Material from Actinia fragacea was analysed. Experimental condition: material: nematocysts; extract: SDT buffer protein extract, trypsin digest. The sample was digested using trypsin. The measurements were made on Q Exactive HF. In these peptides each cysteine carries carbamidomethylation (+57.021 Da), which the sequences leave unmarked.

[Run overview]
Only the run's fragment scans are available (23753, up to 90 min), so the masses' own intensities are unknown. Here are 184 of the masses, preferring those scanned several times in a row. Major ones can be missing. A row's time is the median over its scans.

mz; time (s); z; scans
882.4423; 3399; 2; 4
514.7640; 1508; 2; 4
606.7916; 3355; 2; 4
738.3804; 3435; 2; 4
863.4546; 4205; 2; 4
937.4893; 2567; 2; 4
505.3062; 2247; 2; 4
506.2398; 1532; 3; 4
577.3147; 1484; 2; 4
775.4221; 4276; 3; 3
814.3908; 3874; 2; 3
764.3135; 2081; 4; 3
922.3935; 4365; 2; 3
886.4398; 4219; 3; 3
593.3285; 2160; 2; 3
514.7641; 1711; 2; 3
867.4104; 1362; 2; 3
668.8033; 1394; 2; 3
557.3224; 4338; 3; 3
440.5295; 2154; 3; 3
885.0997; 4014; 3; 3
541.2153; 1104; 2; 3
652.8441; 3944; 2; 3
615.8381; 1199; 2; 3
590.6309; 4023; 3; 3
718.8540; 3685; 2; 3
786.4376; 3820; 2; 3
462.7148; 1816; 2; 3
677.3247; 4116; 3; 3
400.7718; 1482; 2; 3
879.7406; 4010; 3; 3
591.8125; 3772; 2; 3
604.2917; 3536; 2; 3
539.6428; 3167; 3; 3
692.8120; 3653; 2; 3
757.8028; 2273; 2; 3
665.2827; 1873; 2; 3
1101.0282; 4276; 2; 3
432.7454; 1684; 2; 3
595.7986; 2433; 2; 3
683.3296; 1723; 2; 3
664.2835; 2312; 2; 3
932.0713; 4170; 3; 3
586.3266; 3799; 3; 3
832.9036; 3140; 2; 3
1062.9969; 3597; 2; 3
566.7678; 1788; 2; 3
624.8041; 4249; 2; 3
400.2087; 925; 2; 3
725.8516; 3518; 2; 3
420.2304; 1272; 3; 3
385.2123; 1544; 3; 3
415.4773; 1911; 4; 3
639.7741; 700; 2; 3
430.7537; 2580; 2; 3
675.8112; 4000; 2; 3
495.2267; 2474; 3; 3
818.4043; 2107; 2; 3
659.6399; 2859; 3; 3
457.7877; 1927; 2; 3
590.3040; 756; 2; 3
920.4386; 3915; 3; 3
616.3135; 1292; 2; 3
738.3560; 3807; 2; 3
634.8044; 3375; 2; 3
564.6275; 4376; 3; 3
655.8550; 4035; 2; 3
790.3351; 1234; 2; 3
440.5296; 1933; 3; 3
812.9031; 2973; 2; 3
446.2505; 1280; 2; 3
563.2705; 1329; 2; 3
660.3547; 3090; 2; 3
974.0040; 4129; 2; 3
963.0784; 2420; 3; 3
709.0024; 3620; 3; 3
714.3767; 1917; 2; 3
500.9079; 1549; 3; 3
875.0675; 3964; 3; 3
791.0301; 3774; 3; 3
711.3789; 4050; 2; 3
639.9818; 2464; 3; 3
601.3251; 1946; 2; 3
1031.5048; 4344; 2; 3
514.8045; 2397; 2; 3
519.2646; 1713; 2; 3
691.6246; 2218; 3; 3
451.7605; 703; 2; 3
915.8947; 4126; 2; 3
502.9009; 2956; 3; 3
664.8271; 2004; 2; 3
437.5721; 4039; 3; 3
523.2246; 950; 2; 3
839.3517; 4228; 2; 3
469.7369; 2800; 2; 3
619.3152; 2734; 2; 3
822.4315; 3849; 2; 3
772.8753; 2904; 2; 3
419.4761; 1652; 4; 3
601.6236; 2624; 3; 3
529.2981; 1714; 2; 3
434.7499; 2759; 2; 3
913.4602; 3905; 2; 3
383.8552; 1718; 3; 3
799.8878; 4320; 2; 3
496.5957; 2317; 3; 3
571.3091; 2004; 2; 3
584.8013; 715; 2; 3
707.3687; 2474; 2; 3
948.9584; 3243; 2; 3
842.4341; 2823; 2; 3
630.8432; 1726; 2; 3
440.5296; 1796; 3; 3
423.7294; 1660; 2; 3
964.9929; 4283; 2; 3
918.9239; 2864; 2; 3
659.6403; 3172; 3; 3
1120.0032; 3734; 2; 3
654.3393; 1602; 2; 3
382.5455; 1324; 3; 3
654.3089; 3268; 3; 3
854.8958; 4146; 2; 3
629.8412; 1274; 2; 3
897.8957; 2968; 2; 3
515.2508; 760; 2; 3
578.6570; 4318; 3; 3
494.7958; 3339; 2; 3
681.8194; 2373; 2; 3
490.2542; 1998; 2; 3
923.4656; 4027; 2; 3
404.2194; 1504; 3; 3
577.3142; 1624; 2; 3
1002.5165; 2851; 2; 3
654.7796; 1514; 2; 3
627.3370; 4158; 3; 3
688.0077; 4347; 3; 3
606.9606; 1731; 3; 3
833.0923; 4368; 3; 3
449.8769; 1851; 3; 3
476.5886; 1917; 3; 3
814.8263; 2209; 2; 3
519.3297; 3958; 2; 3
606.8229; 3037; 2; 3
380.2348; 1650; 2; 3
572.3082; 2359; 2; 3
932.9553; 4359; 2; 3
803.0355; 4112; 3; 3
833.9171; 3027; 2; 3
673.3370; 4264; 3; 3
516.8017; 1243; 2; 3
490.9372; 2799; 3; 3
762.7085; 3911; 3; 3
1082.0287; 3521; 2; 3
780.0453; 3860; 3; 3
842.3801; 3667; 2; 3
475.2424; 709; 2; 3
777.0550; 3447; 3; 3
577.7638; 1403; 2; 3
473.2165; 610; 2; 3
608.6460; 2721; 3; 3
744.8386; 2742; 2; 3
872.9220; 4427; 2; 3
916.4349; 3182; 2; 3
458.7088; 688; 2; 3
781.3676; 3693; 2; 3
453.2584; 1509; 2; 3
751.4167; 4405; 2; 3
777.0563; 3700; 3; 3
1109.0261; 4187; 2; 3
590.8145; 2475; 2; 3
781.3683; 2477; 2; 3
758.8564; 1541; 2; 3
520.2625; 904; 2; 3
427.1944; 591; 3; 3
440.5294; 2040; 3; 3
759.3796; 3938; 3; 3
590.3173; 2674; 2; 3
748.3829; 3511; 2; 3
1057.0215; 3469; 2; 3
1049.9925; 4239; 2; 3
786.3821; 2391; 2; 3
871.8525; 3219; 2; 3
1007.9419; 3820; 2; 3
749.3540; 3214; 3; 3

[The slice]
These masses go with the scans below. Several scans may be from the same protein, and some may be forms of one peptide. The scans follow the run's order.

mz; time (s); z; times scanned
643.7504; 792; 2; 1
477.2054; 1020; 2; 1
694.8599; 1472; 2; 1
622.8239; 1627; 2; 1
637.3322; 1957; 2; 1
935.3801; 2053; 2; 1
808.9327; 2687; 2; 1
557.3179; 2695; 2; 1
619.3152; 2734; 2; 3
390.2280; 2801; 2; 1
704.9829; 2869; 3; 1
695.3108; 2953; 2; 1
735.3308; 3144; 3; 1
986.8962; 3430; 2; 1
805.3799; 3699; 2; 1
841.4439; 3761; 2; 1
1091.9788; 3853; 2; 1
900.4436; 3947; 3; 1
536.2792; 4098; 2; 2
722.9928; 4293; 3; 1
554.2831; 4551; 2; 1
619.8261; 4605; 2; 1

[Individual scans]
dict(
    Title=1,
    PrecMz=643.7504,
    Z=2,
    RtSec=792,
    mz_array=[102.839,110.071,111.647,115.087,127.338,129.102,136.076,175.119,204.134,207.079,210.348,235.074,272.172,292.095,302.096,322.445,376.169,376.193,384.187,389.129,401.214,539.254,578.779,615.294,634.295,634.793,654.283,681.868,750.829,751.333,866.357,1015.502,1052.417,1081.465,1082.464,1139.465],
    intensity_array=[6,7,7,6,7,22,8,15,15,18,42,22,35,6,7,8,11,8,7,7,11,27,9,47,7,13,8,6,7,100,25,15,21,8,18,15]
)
Explained peaks: 175.119 is y1; 376.193 is y3; 539.254 is y4; 654.283 is y5; 751.333 is y6; 376.169 is y6^2+; 866.357 is y7; 1052.417 is y9; 1139.465 is y10; 235.074 is b2; 292.095 is b3; 207.079 is a2; 302.096 is int(GED); 389.129 is int(SGED); 136.076 is immonium Y
Assignment: M(ox)SGEDPDYSNR - 0.99
Source protein: Catalase (LOC116300772, A0A6P8IFP3, Actinia tenebrosa)

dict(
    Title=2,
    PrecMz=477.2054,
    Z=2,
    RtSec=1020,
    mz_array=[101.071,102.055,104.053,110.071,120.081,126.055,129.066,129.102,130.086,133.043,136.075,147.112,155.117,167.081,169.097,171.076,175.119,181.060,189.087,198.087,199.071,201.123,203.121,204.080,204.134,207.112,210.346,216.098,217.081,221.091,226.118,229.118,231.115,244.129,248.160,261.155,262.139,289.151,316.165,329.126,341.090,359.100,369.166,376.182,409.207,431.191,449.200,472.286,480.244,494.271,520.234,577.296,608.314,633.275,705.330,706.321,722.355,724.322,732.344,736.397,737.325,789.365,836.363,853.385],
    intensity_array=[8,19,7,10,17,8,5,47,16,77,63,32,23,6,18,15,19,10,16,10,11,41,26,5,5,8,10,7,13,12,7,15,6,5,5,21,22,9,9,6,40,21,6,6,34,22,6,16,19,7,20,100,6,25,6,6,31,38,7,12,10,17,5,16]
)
Explained peaks: 147.112 is y1; 262.139 is y2; 409.207 is y3; 480.244 is y4; 577.296 is y5; 289.151 is y5^2+; 737.325 is y6; 369.166 is y6^2+; 217.081 is b2; 129.102 is y1-H2O; 130.086 is y1-NH3; 244.129 is y2-H2O; 199.071 is b2-H2O; 359.100 is b3-H2O; 102.055 is a1; 189.087 is a2; 316.165 is int(PAF); 329.126 is int(CPA); 431.191 is int(PAFD); 120.081 is immonium F; 133.043 is immonium C(cam)
Assignment: ESCPAFDK - 0.99
Source protein: heme oxygenase (biliverdin-producing) (LOC116298139, A0A6P8I4I4, Actinia tenebrosa)

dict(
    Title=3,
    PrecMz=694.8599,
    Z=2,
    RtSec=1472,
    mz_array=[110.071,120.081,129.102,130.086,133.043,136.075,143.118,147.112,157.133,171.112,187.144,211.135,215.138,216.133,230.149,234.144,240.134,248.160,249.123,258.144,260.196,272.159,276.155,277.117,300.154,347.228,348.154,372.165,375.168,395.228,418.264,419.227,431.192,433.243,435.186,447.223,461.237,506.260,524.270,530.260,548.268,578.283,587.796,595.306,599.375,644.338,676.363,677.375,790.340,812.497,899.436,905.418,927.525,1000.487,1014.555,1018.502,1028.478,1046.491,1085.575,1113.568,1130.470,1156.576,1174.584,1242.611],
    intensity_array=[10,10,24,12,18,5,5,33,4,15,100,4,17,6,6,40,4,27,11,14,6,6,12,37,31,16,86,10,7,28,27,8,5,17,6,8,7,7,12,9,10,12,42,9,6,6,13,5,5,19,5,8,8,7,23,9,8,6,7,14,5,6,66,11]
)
Explained peaks: 147.112 is y1; 276.155 is y2; 599.375 is y5; 812.497 is y7; 927.525 is y8; 1014.555 is y9; 1174.584 is y10; 587.796 is y10^2+; 644.338 is y11^2+; 215.138 is b2; 375.168 is b3; 1000.487 is b9; 1113.568 is b10; 1242.611 is b11; 129.102 is y1-H2O; 130.086 is y1-NH3; 258.144 is y2-H2O; 1156.576 is y10-H2O; 187.144 is a2; 1085.575 is a10; 133.043 is immonium C(cam)
Assignment: TICSDGRPLIEK - 0.90
Source protein: heme oxygenase (biliverdin-producing) (LOC116298139, A0A6P8I4I4, Actinia tenebrosa)

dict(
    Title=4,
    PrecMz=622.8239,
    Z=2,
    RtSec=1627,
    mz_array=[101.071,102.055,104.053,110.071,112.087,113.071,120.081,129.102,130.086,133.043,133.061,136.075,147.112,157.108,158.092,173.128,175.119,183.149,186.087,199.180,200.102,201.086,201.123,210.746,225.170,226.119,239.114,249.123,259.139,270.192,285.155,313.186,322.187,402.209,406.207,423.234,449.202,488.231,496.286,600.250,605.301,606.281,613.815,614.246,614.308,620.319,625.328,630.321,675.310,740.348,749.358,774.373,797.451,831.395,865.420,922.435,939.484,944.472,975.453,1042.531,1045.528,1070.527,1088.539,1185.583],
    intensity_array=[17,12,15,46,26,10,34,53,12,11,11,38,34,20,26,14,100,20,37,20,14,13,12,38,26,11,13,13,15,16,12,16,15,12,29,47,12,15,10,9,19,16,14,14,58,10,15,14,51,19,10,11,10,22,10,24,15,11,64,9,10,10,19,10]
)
Explained peaks: no ion series assigned
Assignment: none found

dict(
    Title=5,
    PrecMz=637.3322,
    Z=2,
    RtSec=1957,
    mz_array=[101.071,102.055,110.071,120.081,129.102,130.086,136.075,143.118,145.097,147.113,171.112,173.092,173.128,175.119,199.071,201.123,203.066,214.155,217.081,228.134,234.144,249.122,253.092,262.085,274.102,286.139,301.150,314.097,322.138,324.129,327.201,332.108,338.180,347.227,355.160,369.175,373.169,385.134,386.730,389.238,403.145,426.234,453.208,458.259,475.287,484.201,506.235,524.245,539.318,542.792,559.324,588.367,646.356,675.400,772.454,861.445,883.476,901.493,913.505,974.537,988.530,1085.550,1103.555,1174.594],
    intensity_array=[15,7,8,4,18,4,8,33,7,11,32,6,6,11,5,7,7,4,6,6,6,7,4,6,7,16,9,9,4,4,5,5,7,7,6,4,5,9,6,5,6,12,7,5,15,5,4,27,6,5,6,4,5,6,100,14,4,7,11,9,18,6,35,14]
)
Explained peaks: 147.113 is y1; 234.144 is y2; 347.227 is y3; 475.287 is y4; 588.367 is y5; 675.400 is y6; 772.454 is y7; 386.730 is y7^2+; 901.493 is y8; 988.530 is y9; 1103.555 is y10; 1174.594 is y11; 171.112 is b2; 286.139 is b3; 373.169 is b4; 129.102 is y1-H2O; 130.086 is y1-NH3; 458.259 is y4-NH3; 883.476 is y8-H2O; 1085.550 is y10-H2O; 355.160 is b4-H2O; 484.201 is b5-H2O; 143.118 is a2; 173.128 is int(SI-CO); 199.071 is int(SE-H2O); 201.123 is int(SI); 203.066 is int(DS); 217.081 is int(SE); 274.102 is int(ADS); 314.097 is int(DSE-H2O); 332.108 is int(DSE); 403.145 is int(ADSE); 426.234 is int(PSIQ); 539.318 is int(PSIQL); 101.071 is immonium Q; 102.055 is immonium E
Assignment: VADSEPSIQLSK - 0.90
Source protein: heme oxygenase (biliverdin-producing) (LOC116298139, A0A6P8I4I4, Actinia tenebrosa)

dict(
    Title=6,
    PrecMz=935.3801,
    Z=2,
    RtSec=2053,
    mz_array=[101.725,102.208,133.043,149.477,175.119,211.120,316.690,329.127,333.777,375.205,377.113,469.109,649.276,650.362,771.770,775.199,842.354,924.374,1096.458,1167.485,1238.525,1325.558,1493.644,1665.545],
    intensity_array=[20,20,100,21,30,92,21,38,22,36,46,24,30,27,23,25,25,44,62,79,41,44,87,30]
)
Explained peaks: 375.205 is y3; 649.276 is y6; 924.374 is y9; 1096.458 is y11; 1167.485 is y12; 1238.525 is y13; 1325.558 is y14; 1493.644 is y16; 377.113 is b3; 329.127 is int(CPA); 133.043 is immonium C(cam)
Assignment: SECPASAATASMGGGCPMK - 0.90
Source protein: Holocytochrome c-type synthase (LOC116294849, A0A6P8HT30, Actinia tenebrosa)

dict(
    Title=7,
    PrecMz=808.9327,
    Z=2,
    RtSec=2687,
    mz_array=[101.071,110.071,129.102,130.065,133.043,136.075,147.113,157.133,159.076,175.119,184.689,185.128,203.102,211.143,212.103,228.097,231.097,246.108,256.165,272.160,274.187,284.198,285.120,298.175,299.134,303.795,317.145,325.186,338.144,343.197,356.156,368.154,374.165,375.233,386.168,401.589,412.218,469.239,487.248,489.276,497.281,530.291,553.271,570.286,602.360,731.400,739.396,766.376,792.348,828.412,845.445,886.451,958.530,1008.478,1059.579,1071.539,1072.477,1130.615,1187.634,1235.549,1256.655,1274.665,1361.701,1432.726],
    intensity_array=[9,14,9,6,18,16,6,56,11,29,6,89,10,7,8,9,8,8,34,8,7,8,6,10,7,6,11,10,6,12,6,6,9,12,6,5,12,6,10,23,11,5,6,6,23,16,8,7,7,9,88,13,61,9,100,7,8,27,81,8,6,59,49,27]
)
Explained peaks: 175.119 is y1; 274.187 is y2; 375.233 is y3; 489.276 is y4; 602.360 is y5; 731.400 is y6; 845.445 is y7; 958.530 is y8; 1059.579 is y9; 530.291 is y9^2+; 1130.615 is y10; 1187.634 is y11; 1274.665 is y12; 1361.701 is y13; 1432.726 is y14; 185.128 is b2; 256.165 is b3; 343.197 is b4; 487.248 is b6; 886.451 is b10; 828.412 is y7-NH3; 1256.655 is y12-H2O; 325.186 is b4-H2O; 412.218 is b5-H2O; 469.239 is b6-H2O; 157.133 is a2; 159.076 is int(AS); 228.097 is int(ASS-H2O); 246.108 is int(ASS); 272.160 is int(LAS); 317.145 is int(SGAT)
Assignment: ALASSGATINELNTVR - 0.99
Source protein: Glycerate kinase (LOC116304296, A0A6P8ISB3, Actinia tenebrosa)

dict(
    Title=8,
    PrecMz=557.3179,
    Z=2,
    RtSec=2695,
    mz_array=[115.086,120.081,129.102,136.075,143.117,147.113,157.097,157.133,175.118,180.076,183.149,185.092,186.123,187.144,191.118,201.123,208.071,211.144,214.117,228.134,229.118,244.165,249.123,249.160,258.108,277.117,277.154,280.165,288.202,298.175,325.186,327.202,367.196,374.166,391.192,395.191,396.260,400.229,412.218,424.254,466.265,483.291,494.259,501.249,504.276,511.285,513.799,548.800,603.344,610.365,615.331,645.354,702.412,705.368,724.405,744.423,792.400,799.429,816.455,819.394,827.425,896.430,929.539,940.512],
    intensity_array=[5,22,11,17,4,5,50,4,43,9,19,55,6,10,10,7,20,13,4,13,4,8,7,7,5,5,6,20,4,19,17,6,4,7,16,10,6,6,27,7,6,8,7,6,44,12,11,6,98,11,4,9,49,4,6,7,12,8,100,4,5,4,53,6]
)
Explained peaks: 175.118 is y1; 391.192 is y3; 504.276 is y4; 603.344 is y5; 702.412 is y6; 816.455 is y7; 929.539 is y8; 513.799 is y9^2+; 185.092 is b2; 298.175 is b3; 412.218 is b4; 511.285 is b5; 374.166 is y3-NH3; 799.429 is y7-NH3; 280.165 is b3-H2O; 395.191 is b4-NH3; 494.259 is b5-NH3; 157.097 is a2; 483.291 is a5; 548.800 is prec-NH3^2+; 183.149 is int(PL-CO); 186.123 is int(NV-CO); 211.144 is int(PL); 214.117 is int(NV); 228.134 is int(LN); 325.186 is int(PLN); 327.202 is int(LNV); 424.254 is int(PLNV)
Assignment: SPLNVVITDR - 0.99
Source protein: Uncharacterized protein LOC116303545 (LOC116303545, A0A6P8IPJ7, Actinia tenebrosa)

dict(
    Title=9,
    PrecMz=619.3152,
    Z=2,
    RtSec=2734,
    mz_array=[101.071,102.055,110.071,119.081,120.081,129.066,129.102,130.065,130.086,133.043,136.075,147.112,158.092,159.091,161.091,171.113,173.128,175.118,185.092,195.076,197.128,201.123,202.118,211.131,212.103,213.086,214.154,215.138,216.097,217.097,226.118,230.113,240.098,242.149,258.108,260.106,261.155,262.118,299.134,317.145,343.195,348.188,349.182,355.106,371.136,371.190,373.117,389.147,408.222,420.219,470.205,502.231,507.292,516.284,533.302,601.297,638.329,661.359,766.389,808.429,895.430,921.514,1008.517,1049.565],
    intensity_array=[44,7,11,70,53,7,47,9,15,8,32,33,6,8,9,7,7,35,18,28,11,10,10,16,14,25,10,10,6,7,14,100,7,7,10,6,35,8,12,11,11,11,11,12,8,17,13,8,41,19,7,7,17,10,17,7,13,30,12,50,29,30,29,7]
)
Explained peaks: 147.112 is y1; 261.155 is y2; 408.222 is y3; 507.292 is y4; 638.329 is y5; 766.389 is y6; 895.430 is y7; 1008.517 is y8; 230.113 is b2; 343.195 is b3; 129.102 is y1-H2O; 130.086 is y1-NH3; 212.103 is b2-H2O; 213.086 is b2-NH3; 202.118 is a2; 371.136 is int(EQM-H2O); 371.190 is int(QIE); 389.147 is int(EQM); 502.231 is int(IEQM); 101.071 is immonium Q; 102.055 is immonium E; 120.081 is immonium F
Assignment: TQIEQMVFNK - 0.99
Source protein: Dual serine/threonine and tyrosine protein kinase (LOC116307807, A0A6P8J227, Actinia tenebrosa)

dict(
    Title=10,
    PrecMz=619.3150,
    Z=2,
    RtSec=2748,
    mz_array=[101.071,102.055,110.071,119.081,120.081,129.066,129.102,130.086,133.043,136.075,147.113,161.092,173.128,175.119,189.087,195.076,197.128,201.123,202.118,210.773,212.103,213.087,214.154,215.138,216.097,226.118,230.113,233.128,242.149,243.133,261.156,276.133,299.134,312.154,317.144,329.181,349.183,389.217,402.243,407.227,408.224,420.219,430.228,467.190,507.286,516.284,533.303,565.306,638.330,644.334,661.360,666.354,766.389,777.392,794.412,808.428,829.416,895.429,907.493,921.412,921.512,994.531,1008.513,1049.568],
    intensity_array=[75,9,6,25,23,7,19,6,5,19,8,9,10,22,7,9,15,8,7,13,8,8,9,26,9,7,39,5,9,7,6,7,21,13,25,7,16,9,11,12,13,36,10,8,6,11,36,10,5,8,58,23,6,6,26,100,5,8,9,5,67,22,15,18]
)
The same precursor as scan 9 and at about the same time. Recurring here: that scan's y1, y2, y3, y4, y5, y6, y7 and y8.
Explained peaks: 147.113 is y1; 261.156 is y2; 408.224 is y3; 507.286 is y4; 638.330 is y5; 766.389 is y6; 895.429 is y7; 1008.513 is y8; 230.113 is b2; 129.102 is y1-H2O; 130.086 is y1-NH3; 212.103 is b2-H2O; 213.087 is b2-NH3; 202.118 is a2; 101.071 is immonium Q; 102.055 is immonium E; 120.081 is immonium F
Assignment: TQIEQMVFNK - 0.90
Source protein: Dual serine/threonine and tyrosine protein kinase (LOC116307807, A0A6P8J227, Actinia tenebrosa)

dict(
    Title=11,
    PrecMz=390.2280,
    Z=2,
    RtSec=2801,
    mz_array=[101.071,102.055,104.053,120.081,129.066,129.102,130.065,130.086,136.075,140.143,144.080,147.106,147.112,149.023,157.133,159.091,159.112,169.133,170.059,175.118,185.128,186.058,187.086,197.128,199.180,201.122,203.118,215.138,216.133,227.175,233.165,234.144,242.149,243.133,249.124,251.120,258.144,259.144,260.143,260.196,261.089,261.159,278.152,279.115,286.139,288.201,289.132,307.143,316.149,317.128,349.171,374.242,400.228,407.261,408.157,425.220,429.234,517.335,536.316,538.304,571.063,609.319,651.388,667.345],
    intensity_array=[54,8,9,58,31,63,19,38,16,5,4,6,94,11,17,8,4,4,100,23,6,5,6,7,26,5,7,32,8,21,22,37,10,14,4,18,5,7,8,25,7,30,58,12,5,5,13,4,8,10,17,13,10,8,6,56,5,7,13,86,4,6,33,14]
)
Explained peaks: 147.112 is y1; 278.152 is y2; 425.220 is y3; 538.304 is y4; 651.388 is y5; 129.066 is b2; 242.149 is b3; 129.102 is y1-H2O; 130.086 is y1-NH3; 260.143 is y2-H2O; 101.071 is a2; 157.133 is int(AI-CO); 185.128 is int(AI); 199.180 is int(IL-CO); 227.175 is int(IL); 233.165 is int(LF-CO); 251.120 is int(FM-CO); 261.159 is int(LF); 279.115 is int(FM); 374.242 is int(ILF); 104.053 is immonium M; 120.081 is immonium F
Assignment: GAILFMK - 0.99
Source protein: Uncharacterized protein LOC116290842 (LOC116290842, A0A6P8HFQ7, Actinia tenebrosa)

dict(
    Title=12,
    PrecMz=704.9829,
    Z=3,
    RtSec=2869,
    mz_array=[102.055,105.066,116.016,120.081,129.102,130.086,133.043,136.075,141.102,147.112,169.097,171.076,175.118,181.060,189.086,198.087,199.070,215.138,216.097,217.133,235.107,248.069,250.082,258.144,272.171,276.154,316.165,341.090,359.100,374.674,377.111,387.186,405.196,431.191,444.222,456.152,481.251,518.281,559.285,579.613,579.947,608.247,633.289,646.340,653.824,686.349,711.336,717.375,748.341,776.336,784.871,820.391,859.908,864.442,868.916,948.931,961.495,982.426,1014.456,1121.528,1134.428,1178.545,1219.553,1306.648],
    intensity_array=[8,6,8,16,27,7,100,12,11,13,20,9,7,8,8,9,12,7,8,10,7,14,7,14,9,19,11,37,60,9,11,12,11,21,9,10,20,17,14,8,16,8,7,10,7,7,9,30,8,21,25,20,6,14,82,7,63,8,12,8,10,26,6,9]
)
Against scan 2, this peptide measures about 1159.53 Da heavier. Recurring here: that scan's y1. Shifted by that mass, divided by the ion's charge: that scan's y5^2+ to 868.916 (y15^2+ here), y6^2+ to 948.931 (y16^2+ here).
Explained peaks: 147.112 is y1; 276.154 is y2; 405.196 is y3; 518.281 is y4; 646.340 is y5; 717.375 is y6; 864.442 is y7; 961.495 is y8; 481.251 is y8^2+; 1121.528 is y9; 1178.545 is y10; 1306.648 is y11; 653.824 is y11^2+; 711.336 is y12^2+; 784.871 is y13^2+; 820.391 is y14^2+; 868.916 is y15^2+; 579.613 is y15^3+; 948.931 is y16^2+; 377.111 is b3; 129.102 is y1-H2O; 130.086 is y1-NH3; 258.144 is y2-H2O; 387.186 is y3-H2O; 859.908 is y15-H2O^2+; 199.070 is b2-H2O; 359.100 is b3-H2O; 456.152 is b4-H2O; 1134.428 is b10-H2O; 102.055 is a1; 189.086 is a2; 141.102 is int(PA-CO); 169.097 is int(PA); 248.069 is int(SC); 316.165 is int(PAF); 431.191 is int(PAFD); 444.222 is int(PFAQ); 559.285 is int(PAFDK); 686.349 is int(PFAQIE); 120.081 is immonium F; 133.043 is immonium C(cam); 579.947 is y15^3+ 13C
Assignment: ESCPAFDKGCPFAQIEEK - 0.99
Source protein: heme oxygenase (biliverdin-producing) (LOC116298139, A0A6P8I4I4, Actinia tenebrosa)

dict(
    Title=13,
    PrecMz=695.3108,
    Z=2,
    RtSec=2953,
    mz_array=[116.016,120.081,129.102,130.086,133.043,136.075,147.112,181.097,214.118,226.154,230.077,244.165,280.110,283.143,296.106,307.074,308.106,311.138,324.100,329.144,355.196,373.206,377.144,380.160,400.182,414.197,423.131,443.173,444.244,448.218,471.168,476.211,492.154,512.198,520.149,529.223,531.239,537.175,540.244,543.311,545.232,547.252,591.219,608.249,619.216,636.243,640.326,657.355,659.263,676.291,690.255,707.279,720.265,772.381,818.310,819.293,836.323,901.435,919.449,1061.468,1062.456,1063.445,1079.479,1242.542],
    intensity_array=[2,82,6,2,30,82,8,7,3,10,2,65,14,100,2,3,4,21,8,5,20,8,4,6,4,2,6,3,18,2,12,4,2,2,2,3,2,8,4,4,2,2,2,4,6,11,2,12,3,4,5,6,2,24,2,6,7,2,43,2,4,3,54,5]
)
Explained peaks: 147.112 is y1; 244.165 is y2; 373.206 is y3; 444.244 is y4; 543.311 is y5; 657.355 is y6; 772.381 is y7; 919.449 is y8; 1079.479 is y9; 540.244 is y9^2+; 1242.542 is y10; 311.138 is b2; 471.168 is b3; 129.102 is y1-H2O; 130.086 is y1-NH3; 226.154 is y2-H2O; 355.196 is y3-H2O; 640.326 is y6-NH3; 901.435 is y8-H2O; 1061.468 is y9-H2O; 1062.456 is y9-NH3; 531.239 is y9-H2O^2+; 283.143 is a2; 443.173 is a3; 214.118 is int(NV); 230.077 is int(DN); 280.110 is int(CF-CO); 296.106 is int(YC-CO); 308.106 is int(CF); 324.100 is int(YC); 329.144 is int(DNV); 377.144 is int(FDN); 400.182 is int(DNVA); 414.197 is int(NVAE); 423.131 is int(CFD); 476.211 is int(FDNV); 537.175 is int(CFDN); 120.081 is immonium F; 133.043 is immonium C(cam); 136.075 is immonium Y
Assignment: FYCFDNVAEPK - 0.99
Source protein: heme oxygenase (biliverdin-producing) (LOC116298139, A0A6P8I4I4, Actinia tenebrosa)

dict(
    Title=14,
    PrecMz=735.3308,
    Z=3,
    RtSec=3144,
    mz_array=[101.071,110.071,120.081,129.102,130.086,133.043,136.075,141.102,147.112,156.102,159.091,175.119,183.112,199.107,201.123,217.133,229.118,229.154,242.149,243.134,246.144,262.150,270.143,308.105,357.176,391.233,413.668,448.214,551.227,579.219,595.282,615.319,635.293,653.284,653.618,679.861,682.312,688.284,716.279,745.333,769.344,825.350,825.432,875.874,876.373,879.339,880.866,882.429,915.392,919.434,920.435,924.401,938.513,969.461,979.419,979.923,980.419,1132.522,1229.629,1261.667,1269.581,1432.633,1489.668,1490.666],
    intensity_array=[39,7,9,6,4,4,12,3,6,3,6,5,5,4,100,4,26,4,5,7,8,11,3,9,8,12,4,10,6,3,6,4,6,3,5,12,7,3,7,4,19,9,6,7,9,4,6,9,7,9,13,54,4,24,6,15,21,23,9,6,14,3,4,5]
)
Explained peaks: 175.119 is y1; 262.150 is y2; 448.214 is y4; 595.282 is y5; 682.312 is y6; 769.344 is y7; 882.429 is y8; 969.461 is y9; 1132.522 is y10; 1269.581 is y11; 635.293 is y11^2+; 1432.633 is y12; 1489.668 is y13; 745.333 is y13^2+; 825.350 is y14^2+; 875.874 is y15^2+; 924.401 is y16^2+; 229.118 is b2; 357.176 is b3; 915.392 is y16-H2O^2+; 979.419 is y17-H2O^2+; 979.923 is y17-NH3^2+; 201.123 is a2; 199.107 is int(PT); 242.149 is int(IQ); 551.227 is int(YHYS); 579.219 is int(PTCGY); 716.279 is int(PTCGYH); 101.071 is immonium Q; 110.071 is immonium H; 120.081 is immonium F; 133.043 is immonium C(cam); 136.075 is immonium Y; 876.373 is y15^2+ 13C; 980.419 is y17-NH3^2+ 13C; 1490.666 is y13 13C
Assignment: DIQPTCGYHYSLSSFGESR - 0.99
Source protein: Protein SSUH2 homolog (LOC116297875, A0A6P8IA43, Actinia tenebrosa)

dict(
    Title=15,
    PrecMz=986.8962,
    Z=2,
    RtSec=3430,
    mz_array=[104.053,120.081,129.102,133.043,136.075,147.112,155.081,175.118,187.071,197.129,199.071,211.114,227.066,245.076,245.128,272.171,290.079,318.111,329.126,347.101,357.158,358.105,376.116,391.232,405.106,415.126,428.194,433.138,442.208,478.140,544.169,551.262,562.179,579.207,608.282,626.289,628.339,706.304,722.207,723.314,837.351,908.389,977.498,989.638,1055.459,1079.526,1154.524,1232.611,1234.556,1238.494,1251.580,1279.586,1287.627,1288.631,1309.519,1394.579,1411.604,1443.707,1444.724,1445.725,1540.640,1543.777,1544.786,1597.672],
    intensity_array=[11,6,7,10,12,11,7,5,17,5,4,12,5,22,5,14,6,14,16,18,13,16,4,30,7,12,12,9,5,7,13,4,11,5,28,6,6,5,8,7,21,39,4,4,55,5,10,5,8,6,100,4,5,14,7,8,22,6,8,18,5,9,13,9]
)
Explained peaks: 147.112 is y1; 391.232 is y3; 551.262 is y4; 608.282 is y5; 723.314 is y6; 837.351 is y7; 908.389 is y8; 1055.459 is y9; 1154.524 is y10; 1251.580 is y11; 626.289 is y11^2+; 1411.604 is y12; 706.304 is y12^2+; 1540.640 is y13; 1597.672 is y14; 245.076 is b2; 376.116 is b3; 433.138 is b4; 562.179 is b5; 722.207 is b6; 129.102 is y1-H2O; 1234.556 is y11-NH3; 1394.579 is y12-NH3; 227.066 is b2-H2O; 358.105 is b3-H2O; 415.126 is b4-H2O; 544.169 is b5-H2O; 187.071 is int(GE); 197.129 is int(PV); 245.128 is int(PF); 290.079 is int(EC); 318.111 is int(MGE); 347.101 is int(GEC); 357.158 is int(CPV); 478.140 is int(MGEC); 104.053 is immonium M; 120.081 is immonium F; 133.043 is immonium C(cam)
Assignment: EDMGECPVFANDGCPFK - 0.99
Source protein: heme oxygenase (biliverdin-producing) (LOC116298139, A0A6P8I4I4, Actinia tenebrosa)
Likely also present: CPAVVGVGPVEQLPDYNR, 2+, precursor 985.49. Ions: 175.118 is y1; 329.126 is b3; 428.194 is b4; 1287.627 is y11; 1443.707 is y13

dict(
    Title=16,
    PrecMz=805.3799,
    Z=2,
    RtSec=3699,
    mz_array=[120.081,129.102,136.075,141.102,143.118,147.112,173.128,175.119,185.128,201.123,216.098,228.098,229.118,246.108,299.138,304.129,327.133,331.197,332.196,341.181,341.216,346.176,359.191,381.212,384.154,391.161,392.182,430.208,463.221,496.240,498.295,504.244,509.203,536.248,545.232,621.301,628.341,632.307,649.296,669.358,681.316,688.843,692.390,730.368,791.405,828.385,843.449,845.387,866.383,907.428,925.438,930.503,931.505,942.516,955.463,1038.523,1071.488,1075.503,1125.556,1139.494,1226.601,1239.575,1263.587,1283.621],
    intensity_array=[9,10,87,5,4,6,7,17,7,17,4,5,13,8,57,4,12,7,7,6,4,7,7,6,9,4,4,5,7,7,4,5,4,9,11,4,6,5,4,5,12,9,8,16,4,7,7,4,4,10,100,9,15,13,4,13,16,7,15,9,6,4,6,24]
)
Explained peaks: 147.112 is y1; 381.212 is y3; 496.240 is y4; 681.316 is y6; 828.385 is y7; 925.438 is y8; 463.221 is y8^2+; 1038.523 is y9; 1125.556 is y10; 1226.601 is y11; 1283.621 is y12; 327.133 is b2; 384.154 is b3; 129.102 is y1-H2O; 907.428 is y8-H2O; 299.138 is a2; 173.128 is int(SL-CO); 201.123 is int(SL); 228.098 is int(GTS-H2O); 246.108 is int(GTS); 359.191 is int(GTSL); 430.208 is int(PFGQ); 545.232 is int(PFGQD); 120.081 is immonium F; 136.075 is immonium Y
Assignment: YYGTSLPFGQDSFK - 0.99
Source protein: Dipeptidyl peptidase 2-like (LOC116302681, A0A6P8ILP8, Actinia tenebrosa)

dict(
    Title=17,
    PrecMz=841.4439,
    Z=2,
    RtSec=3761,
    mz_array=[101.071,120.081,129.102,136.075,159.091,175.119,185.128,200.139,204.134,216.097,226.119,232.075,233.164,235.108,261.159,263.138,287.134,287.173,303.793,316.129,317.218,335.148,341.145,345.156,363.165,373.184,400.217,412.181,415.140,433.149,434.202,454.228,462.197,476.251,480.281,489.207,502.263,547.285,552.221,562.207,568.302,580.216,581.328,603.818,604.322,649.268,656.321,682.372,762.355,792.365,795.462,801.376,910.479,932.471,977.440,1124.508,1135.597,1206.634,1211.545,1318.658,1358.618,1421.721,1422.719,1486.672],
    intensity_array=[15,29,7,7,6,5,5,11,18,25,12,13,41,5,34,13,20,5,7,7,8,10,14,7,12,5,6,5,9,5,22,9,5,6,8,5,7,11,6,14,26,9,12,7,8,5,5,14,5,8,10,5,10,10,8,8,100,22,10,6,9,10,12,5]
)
Explained peaks: 204.134 is y2; 317.218 is y3; 480.281 is y4; 581.328 is y5; 682.372 is y6; 795.462 is y7; 910.479 is y8; 1135.597 is y10; 568.302 is y10^2+; 1206.634 is y11; 603.818 is y11^2+; 1421.721 is y13; 261.159 is b2; 476.251 is b4; 547.285 is b5; 129.102 is y1-H2O; 233.164 is a2; 216.097 is int(SQ); 226.119 is int(PQ); 235.108 is int(FS); 287.134 is int(SQA); 341.145 is int(PQD); 345.156 is int(FSQ-H2O); 363.165 is int(FSQ); 412.181 is int(APQD); 434.202 is int(FSQA); 454.228 is int(PQDI); 656.321 is int(PQDITT); 101.071 is immonium Q; 120.081 is immonium F; 136.075 is immonium Y; 604.322 is y11^2+ 13C; 1422.719 is y13 13C
Assignment: IFSQAPQDITTYLGK - 0.99
Source protein: folate gamma-glutamyl hydrolase (LOC116291157, A0A6P8HCH2, Actinia tenebrosa)
Likely also present: VPQFSFSQLAGADCR, 2+, precursor 841.90. Ions: 175.119 is y1; 335.148 is y2; 649.268 is y6; 762.355 is y7; 977.440 is y9; 1124.508 is y10; 1211.545 is y11; 1358.618 is y12; 1486.672 is y13

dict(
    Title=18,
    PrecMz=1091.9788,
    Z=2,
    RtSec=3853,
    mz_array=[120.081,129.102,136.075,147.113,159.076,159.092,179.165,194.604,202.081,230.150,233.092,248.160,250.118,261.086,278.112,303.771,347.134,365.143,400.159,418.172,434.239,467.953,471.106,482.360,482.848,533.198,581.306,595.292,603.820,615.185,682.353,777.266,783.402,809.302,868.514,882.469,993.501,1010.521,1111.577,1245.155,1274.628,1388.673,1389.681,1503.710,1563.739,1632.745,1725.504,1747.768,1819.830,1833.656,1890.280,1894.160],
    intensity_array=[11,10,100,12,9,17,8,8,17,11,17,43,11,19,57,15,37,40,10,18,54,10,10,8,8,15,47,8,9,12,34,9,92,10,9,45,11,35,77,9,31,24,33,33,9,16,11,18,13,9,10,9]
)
Explained peaks: no ion series assigned
Assignment: not identified

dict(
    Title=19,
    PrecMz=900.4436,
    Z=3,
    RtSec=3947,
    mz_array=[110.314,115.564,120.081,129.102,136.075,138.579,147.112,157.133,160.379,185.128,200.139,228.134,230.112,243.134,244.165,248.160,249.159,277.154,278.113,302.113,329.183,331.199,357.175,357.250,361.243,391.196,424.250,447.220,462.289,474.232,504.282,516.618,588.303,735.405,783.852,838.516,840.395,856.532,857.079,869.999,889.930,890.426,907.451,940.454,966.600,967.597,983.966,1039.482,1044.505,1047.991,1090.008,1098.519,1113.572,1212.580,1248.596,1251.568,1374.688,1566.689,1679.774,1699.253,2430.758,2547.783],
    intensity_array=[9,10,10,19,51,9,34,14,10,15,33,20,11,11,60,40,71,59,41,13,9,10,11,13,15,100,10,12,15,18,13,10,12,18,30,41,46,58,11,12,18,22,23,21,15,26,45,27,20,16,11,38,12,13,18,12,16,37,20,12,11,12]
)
Explained peaks: 147.112 is y1; 248.160 is y2; 361.243 is y3; 462.289 is y4; 735.405 is y6; 907.451 is y8; 1044.505 is y9; 1248.596 is y11; 1566.689 is y14; 783.852 is y14^2+; 1679.774 is y15; 840.395 is y15^2+; 889.930 is y16^2+; 940.454 is y17^2+; 983.966 is y18^2+; 1047.991 is y19^2+; 1098.519 is y20^2+; 277.154 is b2; 391.196 is b3; 504.282 is b4; 129.102 is y1-H2O; 890.426 is y8-NH3; 1039.482 is y19-NH3^2+; 1090.008 is y20-NH3^2+; 588.303 is b5-NH3; 249.159 is a2; 200.139 is int(NL-CO); 228.134 is int(NL); 230.112 is int(TQ); 278.113 is int(YN); 329.183 is int(NLT); 120.081 is immonium F; 136.075 is immonium Y
Assignment: IYNLTQSTVLGCTGFHGDCLTLTK - 0.99
Source protein: Proteasome subunit beta (LOC116289169, A0A6P8H9Q8, Actinia tenebrosa)

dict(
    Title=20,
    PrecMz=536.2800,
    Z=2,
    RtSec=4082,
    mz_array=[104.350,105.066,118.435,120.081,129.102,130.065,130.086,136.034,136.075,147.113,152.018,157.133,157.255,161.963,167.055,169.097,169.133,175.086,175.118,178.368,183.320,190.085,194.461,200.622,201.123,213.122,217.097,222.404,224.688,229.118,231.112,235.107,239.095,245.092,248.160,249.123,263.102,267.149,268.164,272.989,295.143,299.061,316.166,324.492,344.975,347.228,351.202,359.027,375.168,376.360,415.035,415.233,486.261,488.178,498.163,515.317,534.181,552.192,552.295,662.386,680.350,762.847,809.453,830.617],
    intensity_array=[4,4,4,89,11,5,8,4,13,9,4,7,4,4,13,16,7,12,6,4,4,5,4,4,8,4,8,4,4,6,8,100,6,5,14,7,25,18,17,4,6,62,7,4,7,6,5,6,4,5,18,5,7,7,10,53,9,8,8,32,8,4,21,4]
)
Explained peaks: 147.113 is y1; 248.160 is y2; 347.228 is y3; 515.317 is y5; 662.386 is y6; 809.453 is y7; 263.102 is b2; 129.102 is y1-H2O; 130.086 is y1-NH3; 201.123 is y4-NH3^2+; 245.092 is b2-H2O; 235.107 is a2; 169.097 is int(PA); 267.149 is int(FF-CO); 268.164 is int(PAV); 295.143 is int(FF); 316.166 is int(FPA); 415.233 is int(FPAV); 120.081 is immonium F
Assignment: DFFFPAVTK - 0.99
Source protein: Dipeptidyl peptidase 2-like (LOC116302681, A0A6P8ILP8, Actinia tenebrosa)

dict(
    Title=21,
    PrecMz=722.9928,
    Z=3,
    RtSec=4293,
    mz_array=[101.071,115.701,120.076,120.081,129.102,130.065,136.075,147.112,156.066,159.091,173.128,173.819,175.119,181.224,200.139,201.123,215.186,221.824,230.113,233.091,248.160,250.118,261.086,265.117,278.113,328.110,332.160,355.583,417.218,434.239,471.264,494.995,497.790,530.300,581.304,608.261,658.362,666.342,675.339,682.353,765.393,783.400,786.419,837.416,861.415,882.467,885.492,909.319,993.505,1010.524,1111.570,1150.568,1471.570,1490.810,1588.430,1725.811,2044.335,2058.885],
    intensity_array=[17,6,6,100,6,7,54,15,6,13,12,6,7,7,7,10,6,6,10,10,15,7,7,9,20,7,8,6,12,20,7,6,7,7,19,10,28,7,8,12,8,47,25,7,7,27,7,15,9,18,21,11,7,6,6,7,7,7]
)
Explained peaks: 147.112 is y1; 248.160 is y2; 434.239 is y3; 581.304 is y4; 682.353 is y5; 783.400 is y6; 882.467 is y7; 1010.524 is y8; 1111.570 is y9; 278.113 is b2; 909.319 is b8; 129.102 is y1-H2O; 765.393 is y6-H2O; 993.505 is y8-NH3; 261.086 is b2-NH3; 250.118 is a2; 173.128 is int(VT-CO); 201.123 is int(VT); 230.113 is int(TQ); 101.071 is immonium Q; 120.081 is immonium F; 136.075 is immonium Y; 159.091 is immonium W
Assignment: YNSADEDNFTQVTTFWTK - 0.99
Source protein: Catalase (LOC116300772, A0A6P8IFP3, Actinia tenebrosa)

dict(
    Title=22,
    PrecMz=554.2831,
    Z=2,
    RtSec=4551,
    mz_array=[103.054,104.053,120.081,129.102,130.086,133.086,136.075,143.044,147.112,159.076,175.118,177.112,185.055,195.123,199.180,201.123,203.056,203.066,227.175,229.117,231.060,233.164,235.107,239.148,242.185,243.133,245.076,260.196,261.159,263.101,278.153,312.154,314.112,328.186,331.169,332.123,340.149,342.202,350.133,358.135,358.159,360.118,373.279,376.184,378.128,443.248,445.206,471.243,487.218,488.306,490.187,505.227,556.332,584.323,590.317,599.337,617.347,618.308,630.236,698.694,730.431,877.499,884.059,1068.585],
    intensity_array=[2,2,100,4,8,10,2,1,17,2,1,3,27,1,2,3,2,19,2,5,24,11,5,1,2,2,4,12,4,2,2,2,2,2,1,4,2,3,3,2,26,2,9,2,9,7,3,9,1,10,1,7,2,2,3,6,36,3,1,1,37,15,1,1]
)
Explained peaks: 147.112 is y1; 260.196 is y2; 373.279 is y3; 488.306 is y4; 617.347 is y5; 730.431 is y6; 877.499 is y7; 231.060 is b2; 378.128 is b3; 129.102 is y1-H2O; 130.086 is y1-NH3; 242.185 is y2-H2O; 599.337 is y5-H2O; 360.118 is b3-H2O; 203.066 is a2; 350.133 is a3; 199.180 is int(LI-CO); 201.123 is int(DL-CO); 227.175 is int(LI); 229.117 is int(DL); 233.164 is int(FL-CO); 235.107 is int(DF-CO); 243.133 is int(LE); 245.076 is int(ED); 261.159 is int(FL); 263.101 is int(DF); 340.149 is int(LED-H2O); 342.202 is int(DLI); 358.159 is int(LED); 376.184 is int(DFL); 471.243 is int(LEDL); 505.227 is int(DFLE); 120.081 is immonium F
Assignment: DDFLEDLIK - 0.99
Source protein: Dual serine/threonine and tyrosine protein kinase (LOC116307807, A0A6P8J227, Actinia tenebrosa)

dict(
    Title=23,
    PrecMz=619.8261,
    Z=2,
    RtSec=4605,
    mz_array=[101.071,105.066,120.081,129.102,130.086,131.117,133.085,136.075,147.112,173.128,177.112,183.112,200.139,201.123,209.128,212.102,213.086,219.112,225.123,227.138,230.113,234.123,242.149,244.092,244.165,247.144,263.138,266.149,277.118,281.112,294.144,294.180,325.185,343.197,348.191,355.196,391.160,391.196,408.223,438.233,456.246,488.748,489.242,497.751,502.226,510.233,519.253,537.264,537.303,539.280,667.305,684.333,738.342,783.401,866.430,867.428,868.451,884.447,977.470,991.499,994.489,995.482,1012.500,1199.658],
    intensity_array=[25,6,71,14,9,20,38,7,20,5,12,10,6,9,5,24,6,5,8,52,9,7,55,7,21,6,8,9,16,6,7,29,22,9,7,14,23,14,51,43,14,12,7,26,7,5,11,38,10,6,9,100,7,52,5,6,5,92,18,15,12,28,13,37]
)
Explained peaks: 147.112 is y1; 294.180 is y2; 408.223 is y3; 537.264 is y4; 684.333 is y5; 783.401 is y6; 884.447 is y7; 1012.500 is y8; 227.138 is b2; 355.196 is b3; 456.246 is b4; 129.102 is y1-H2O; 130.086 is y1-NH3; 391.196 is y3-NH3; 519.253 is y4-H2O; 667.305 is y5-NH3; 866.430 is y7-H2O; 867.428 is y7-NH3; 994.489 is y8-H2O; 995.482 is y8-NH3; 497.751 is y8-H2O^2+; 209.128 is b2-H2O; 438.233 is b4-H2O; 537.303 is b5-H2O; 173.128 is int(TV-CO); 183.112 is int(TV-H2O); 201.123 is int(TV); 212.102 is int(QT-H2O); 230.113 is int(QT); 242.149 is int(LQ); 244.092 is int(EN); 247.144 is int(VF); 277.118 is int(FE); 325.185 is int(LQT-H2O); 343.197 is int(LQT); 348.191 is int(TVF); 391.160 is int(FEN); 101.071 is immonium Q; 120.081 is immonium F
Assignment: (ac)-ALQTVFENFK - 0.99
Source protein: Dual serine/threonine and tyrosine protein kinase (LOC116307807, A0A6P8J227, Actinia tenebrosa)

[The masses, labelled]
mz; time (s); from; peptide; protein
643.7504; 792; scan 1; M(ox)SGEDPDYSNR; Catalase (A0A6P8IFP3)
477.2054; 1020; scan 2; ESCPAFDK; heme oxygenase (biliverdin-producing) (A0A6P8I4I4)
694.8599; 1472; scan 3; TICSDGRPLIEK; heme oxygenase (biliverdin-producing) (A0A6P8I4I4)
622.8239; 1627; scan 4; no label; -
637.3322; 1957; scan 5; VADSEPSIQLSK; heme oxygenase (biliverdin-producing) (A0A6P8I4I4)
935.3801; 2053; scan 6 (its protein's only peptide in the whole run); SECPASAATASMGGGCPMK; Holocytochrome c-type synthase (A0A6P8HT30) (rests on one peptide)
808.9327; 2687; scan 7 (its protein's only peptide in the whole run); ALASSGATINELNTVR; Glycerate kinase (A0A6P8ISB3) (rests on one peptide)
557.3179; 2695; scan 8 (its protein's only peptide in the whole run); SPLNVVITDR; Uncharacterized protein LOC116303545 (A0A6P8IPJ7) (rests on one peptide)
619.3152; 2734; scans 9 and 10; TQIEQMVFNK; Dual serine/threonine and tyrosine protein kinase (A0A6P8J227)
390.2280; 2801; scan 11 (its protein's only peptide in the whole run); GAILFMK; Uncharacterized protein LOC116290842 (A0A6P8HFQ7) (rests on one peptide)
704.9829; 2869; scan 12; ESCPAFDKGCPFAQIEEK; heme oxygenase (biliverdin-producing) (A0A6P8I4I4)
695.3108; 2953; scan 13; FYCFDNVAEPK; heme oxygenase (biliverdin-producing) (A0A6P8I4I4)
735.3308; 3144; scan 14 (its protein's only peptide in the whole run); DIQPTCGYHYSLSSFGESR; Protein SSUH2 homolog (A0A6P8IA43) (rests on one peptide)
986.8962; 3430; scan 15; EDMGECPVFANDGCPFK; heme oxygenase (biliverdin-producing) (A0A6P8I4I4)
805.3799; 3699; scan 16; YYGTSLPFGQDSFK; Dipeptidyl peptidase 2-like (A0A6P8ILP8)
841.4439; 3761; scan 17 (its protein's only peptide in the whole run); IFSQAPQDITTYLGK; folate gamma-glutamyl hydrolase (A0A6P8HCH2) (rests on one peptide)
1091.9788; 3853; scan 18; no label; -
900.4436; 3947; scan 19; IYNLTQSTVLGCTGFHGDCLTLTK; Proteasome subunit beta (A0A6P8H9Q8)
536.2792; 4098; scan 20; DFFFPAVTK; Dipeptidyl peptidase 2-like (A0A6P8ILP8)
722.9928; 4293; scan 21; YNSADEDNFTQVTTFWTK; Catalase (A0A6P8IFP3)
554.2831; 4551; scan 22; DDFLEDLIK; Dual serine/threonine and tyrosine protein kinase (A0A6P8J227)
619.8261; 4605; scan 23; (ac)-ALQTVFENFK; Dual serine/threonine and tyrosine protein kinase (A0A6P8J227)

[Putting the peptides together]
- Scans 1 and 21: 2 peptides of Catalase (LOC116300772, A0A6P8IFP3, Actinia tenebrosa). These scans cover residues 250-260 and 428-445 of its 509 residues.
- Scans 2, 3, 5, 12, 13 and 15: 6 peptides of heme oxygenase (biliverdin-producing) (LOC116298139, A0A6P8I4I4, Actinia tenebrosa). These scans cover residues 96-113, 177-205, 230-241 and 392-402 of its 530 residues.
- Scans 9, 10, 22 and 23: 3 peptides of Dual serine/threonine and tyrosine protein kinase (LOC116307807, A0A6P8J227, Actinia tenebrosa). These scans cover residues 2-11, 499-508 and 525-533 of its 960 residues.
- Scans 16 and 20: 2 peptides of Dipeptidyl peptidase 2-like (LOC116302681, A0A6P8ILP8, Actinia tenebrosa). These scans cover residues 100-113 and 190-198 of its 468 residues.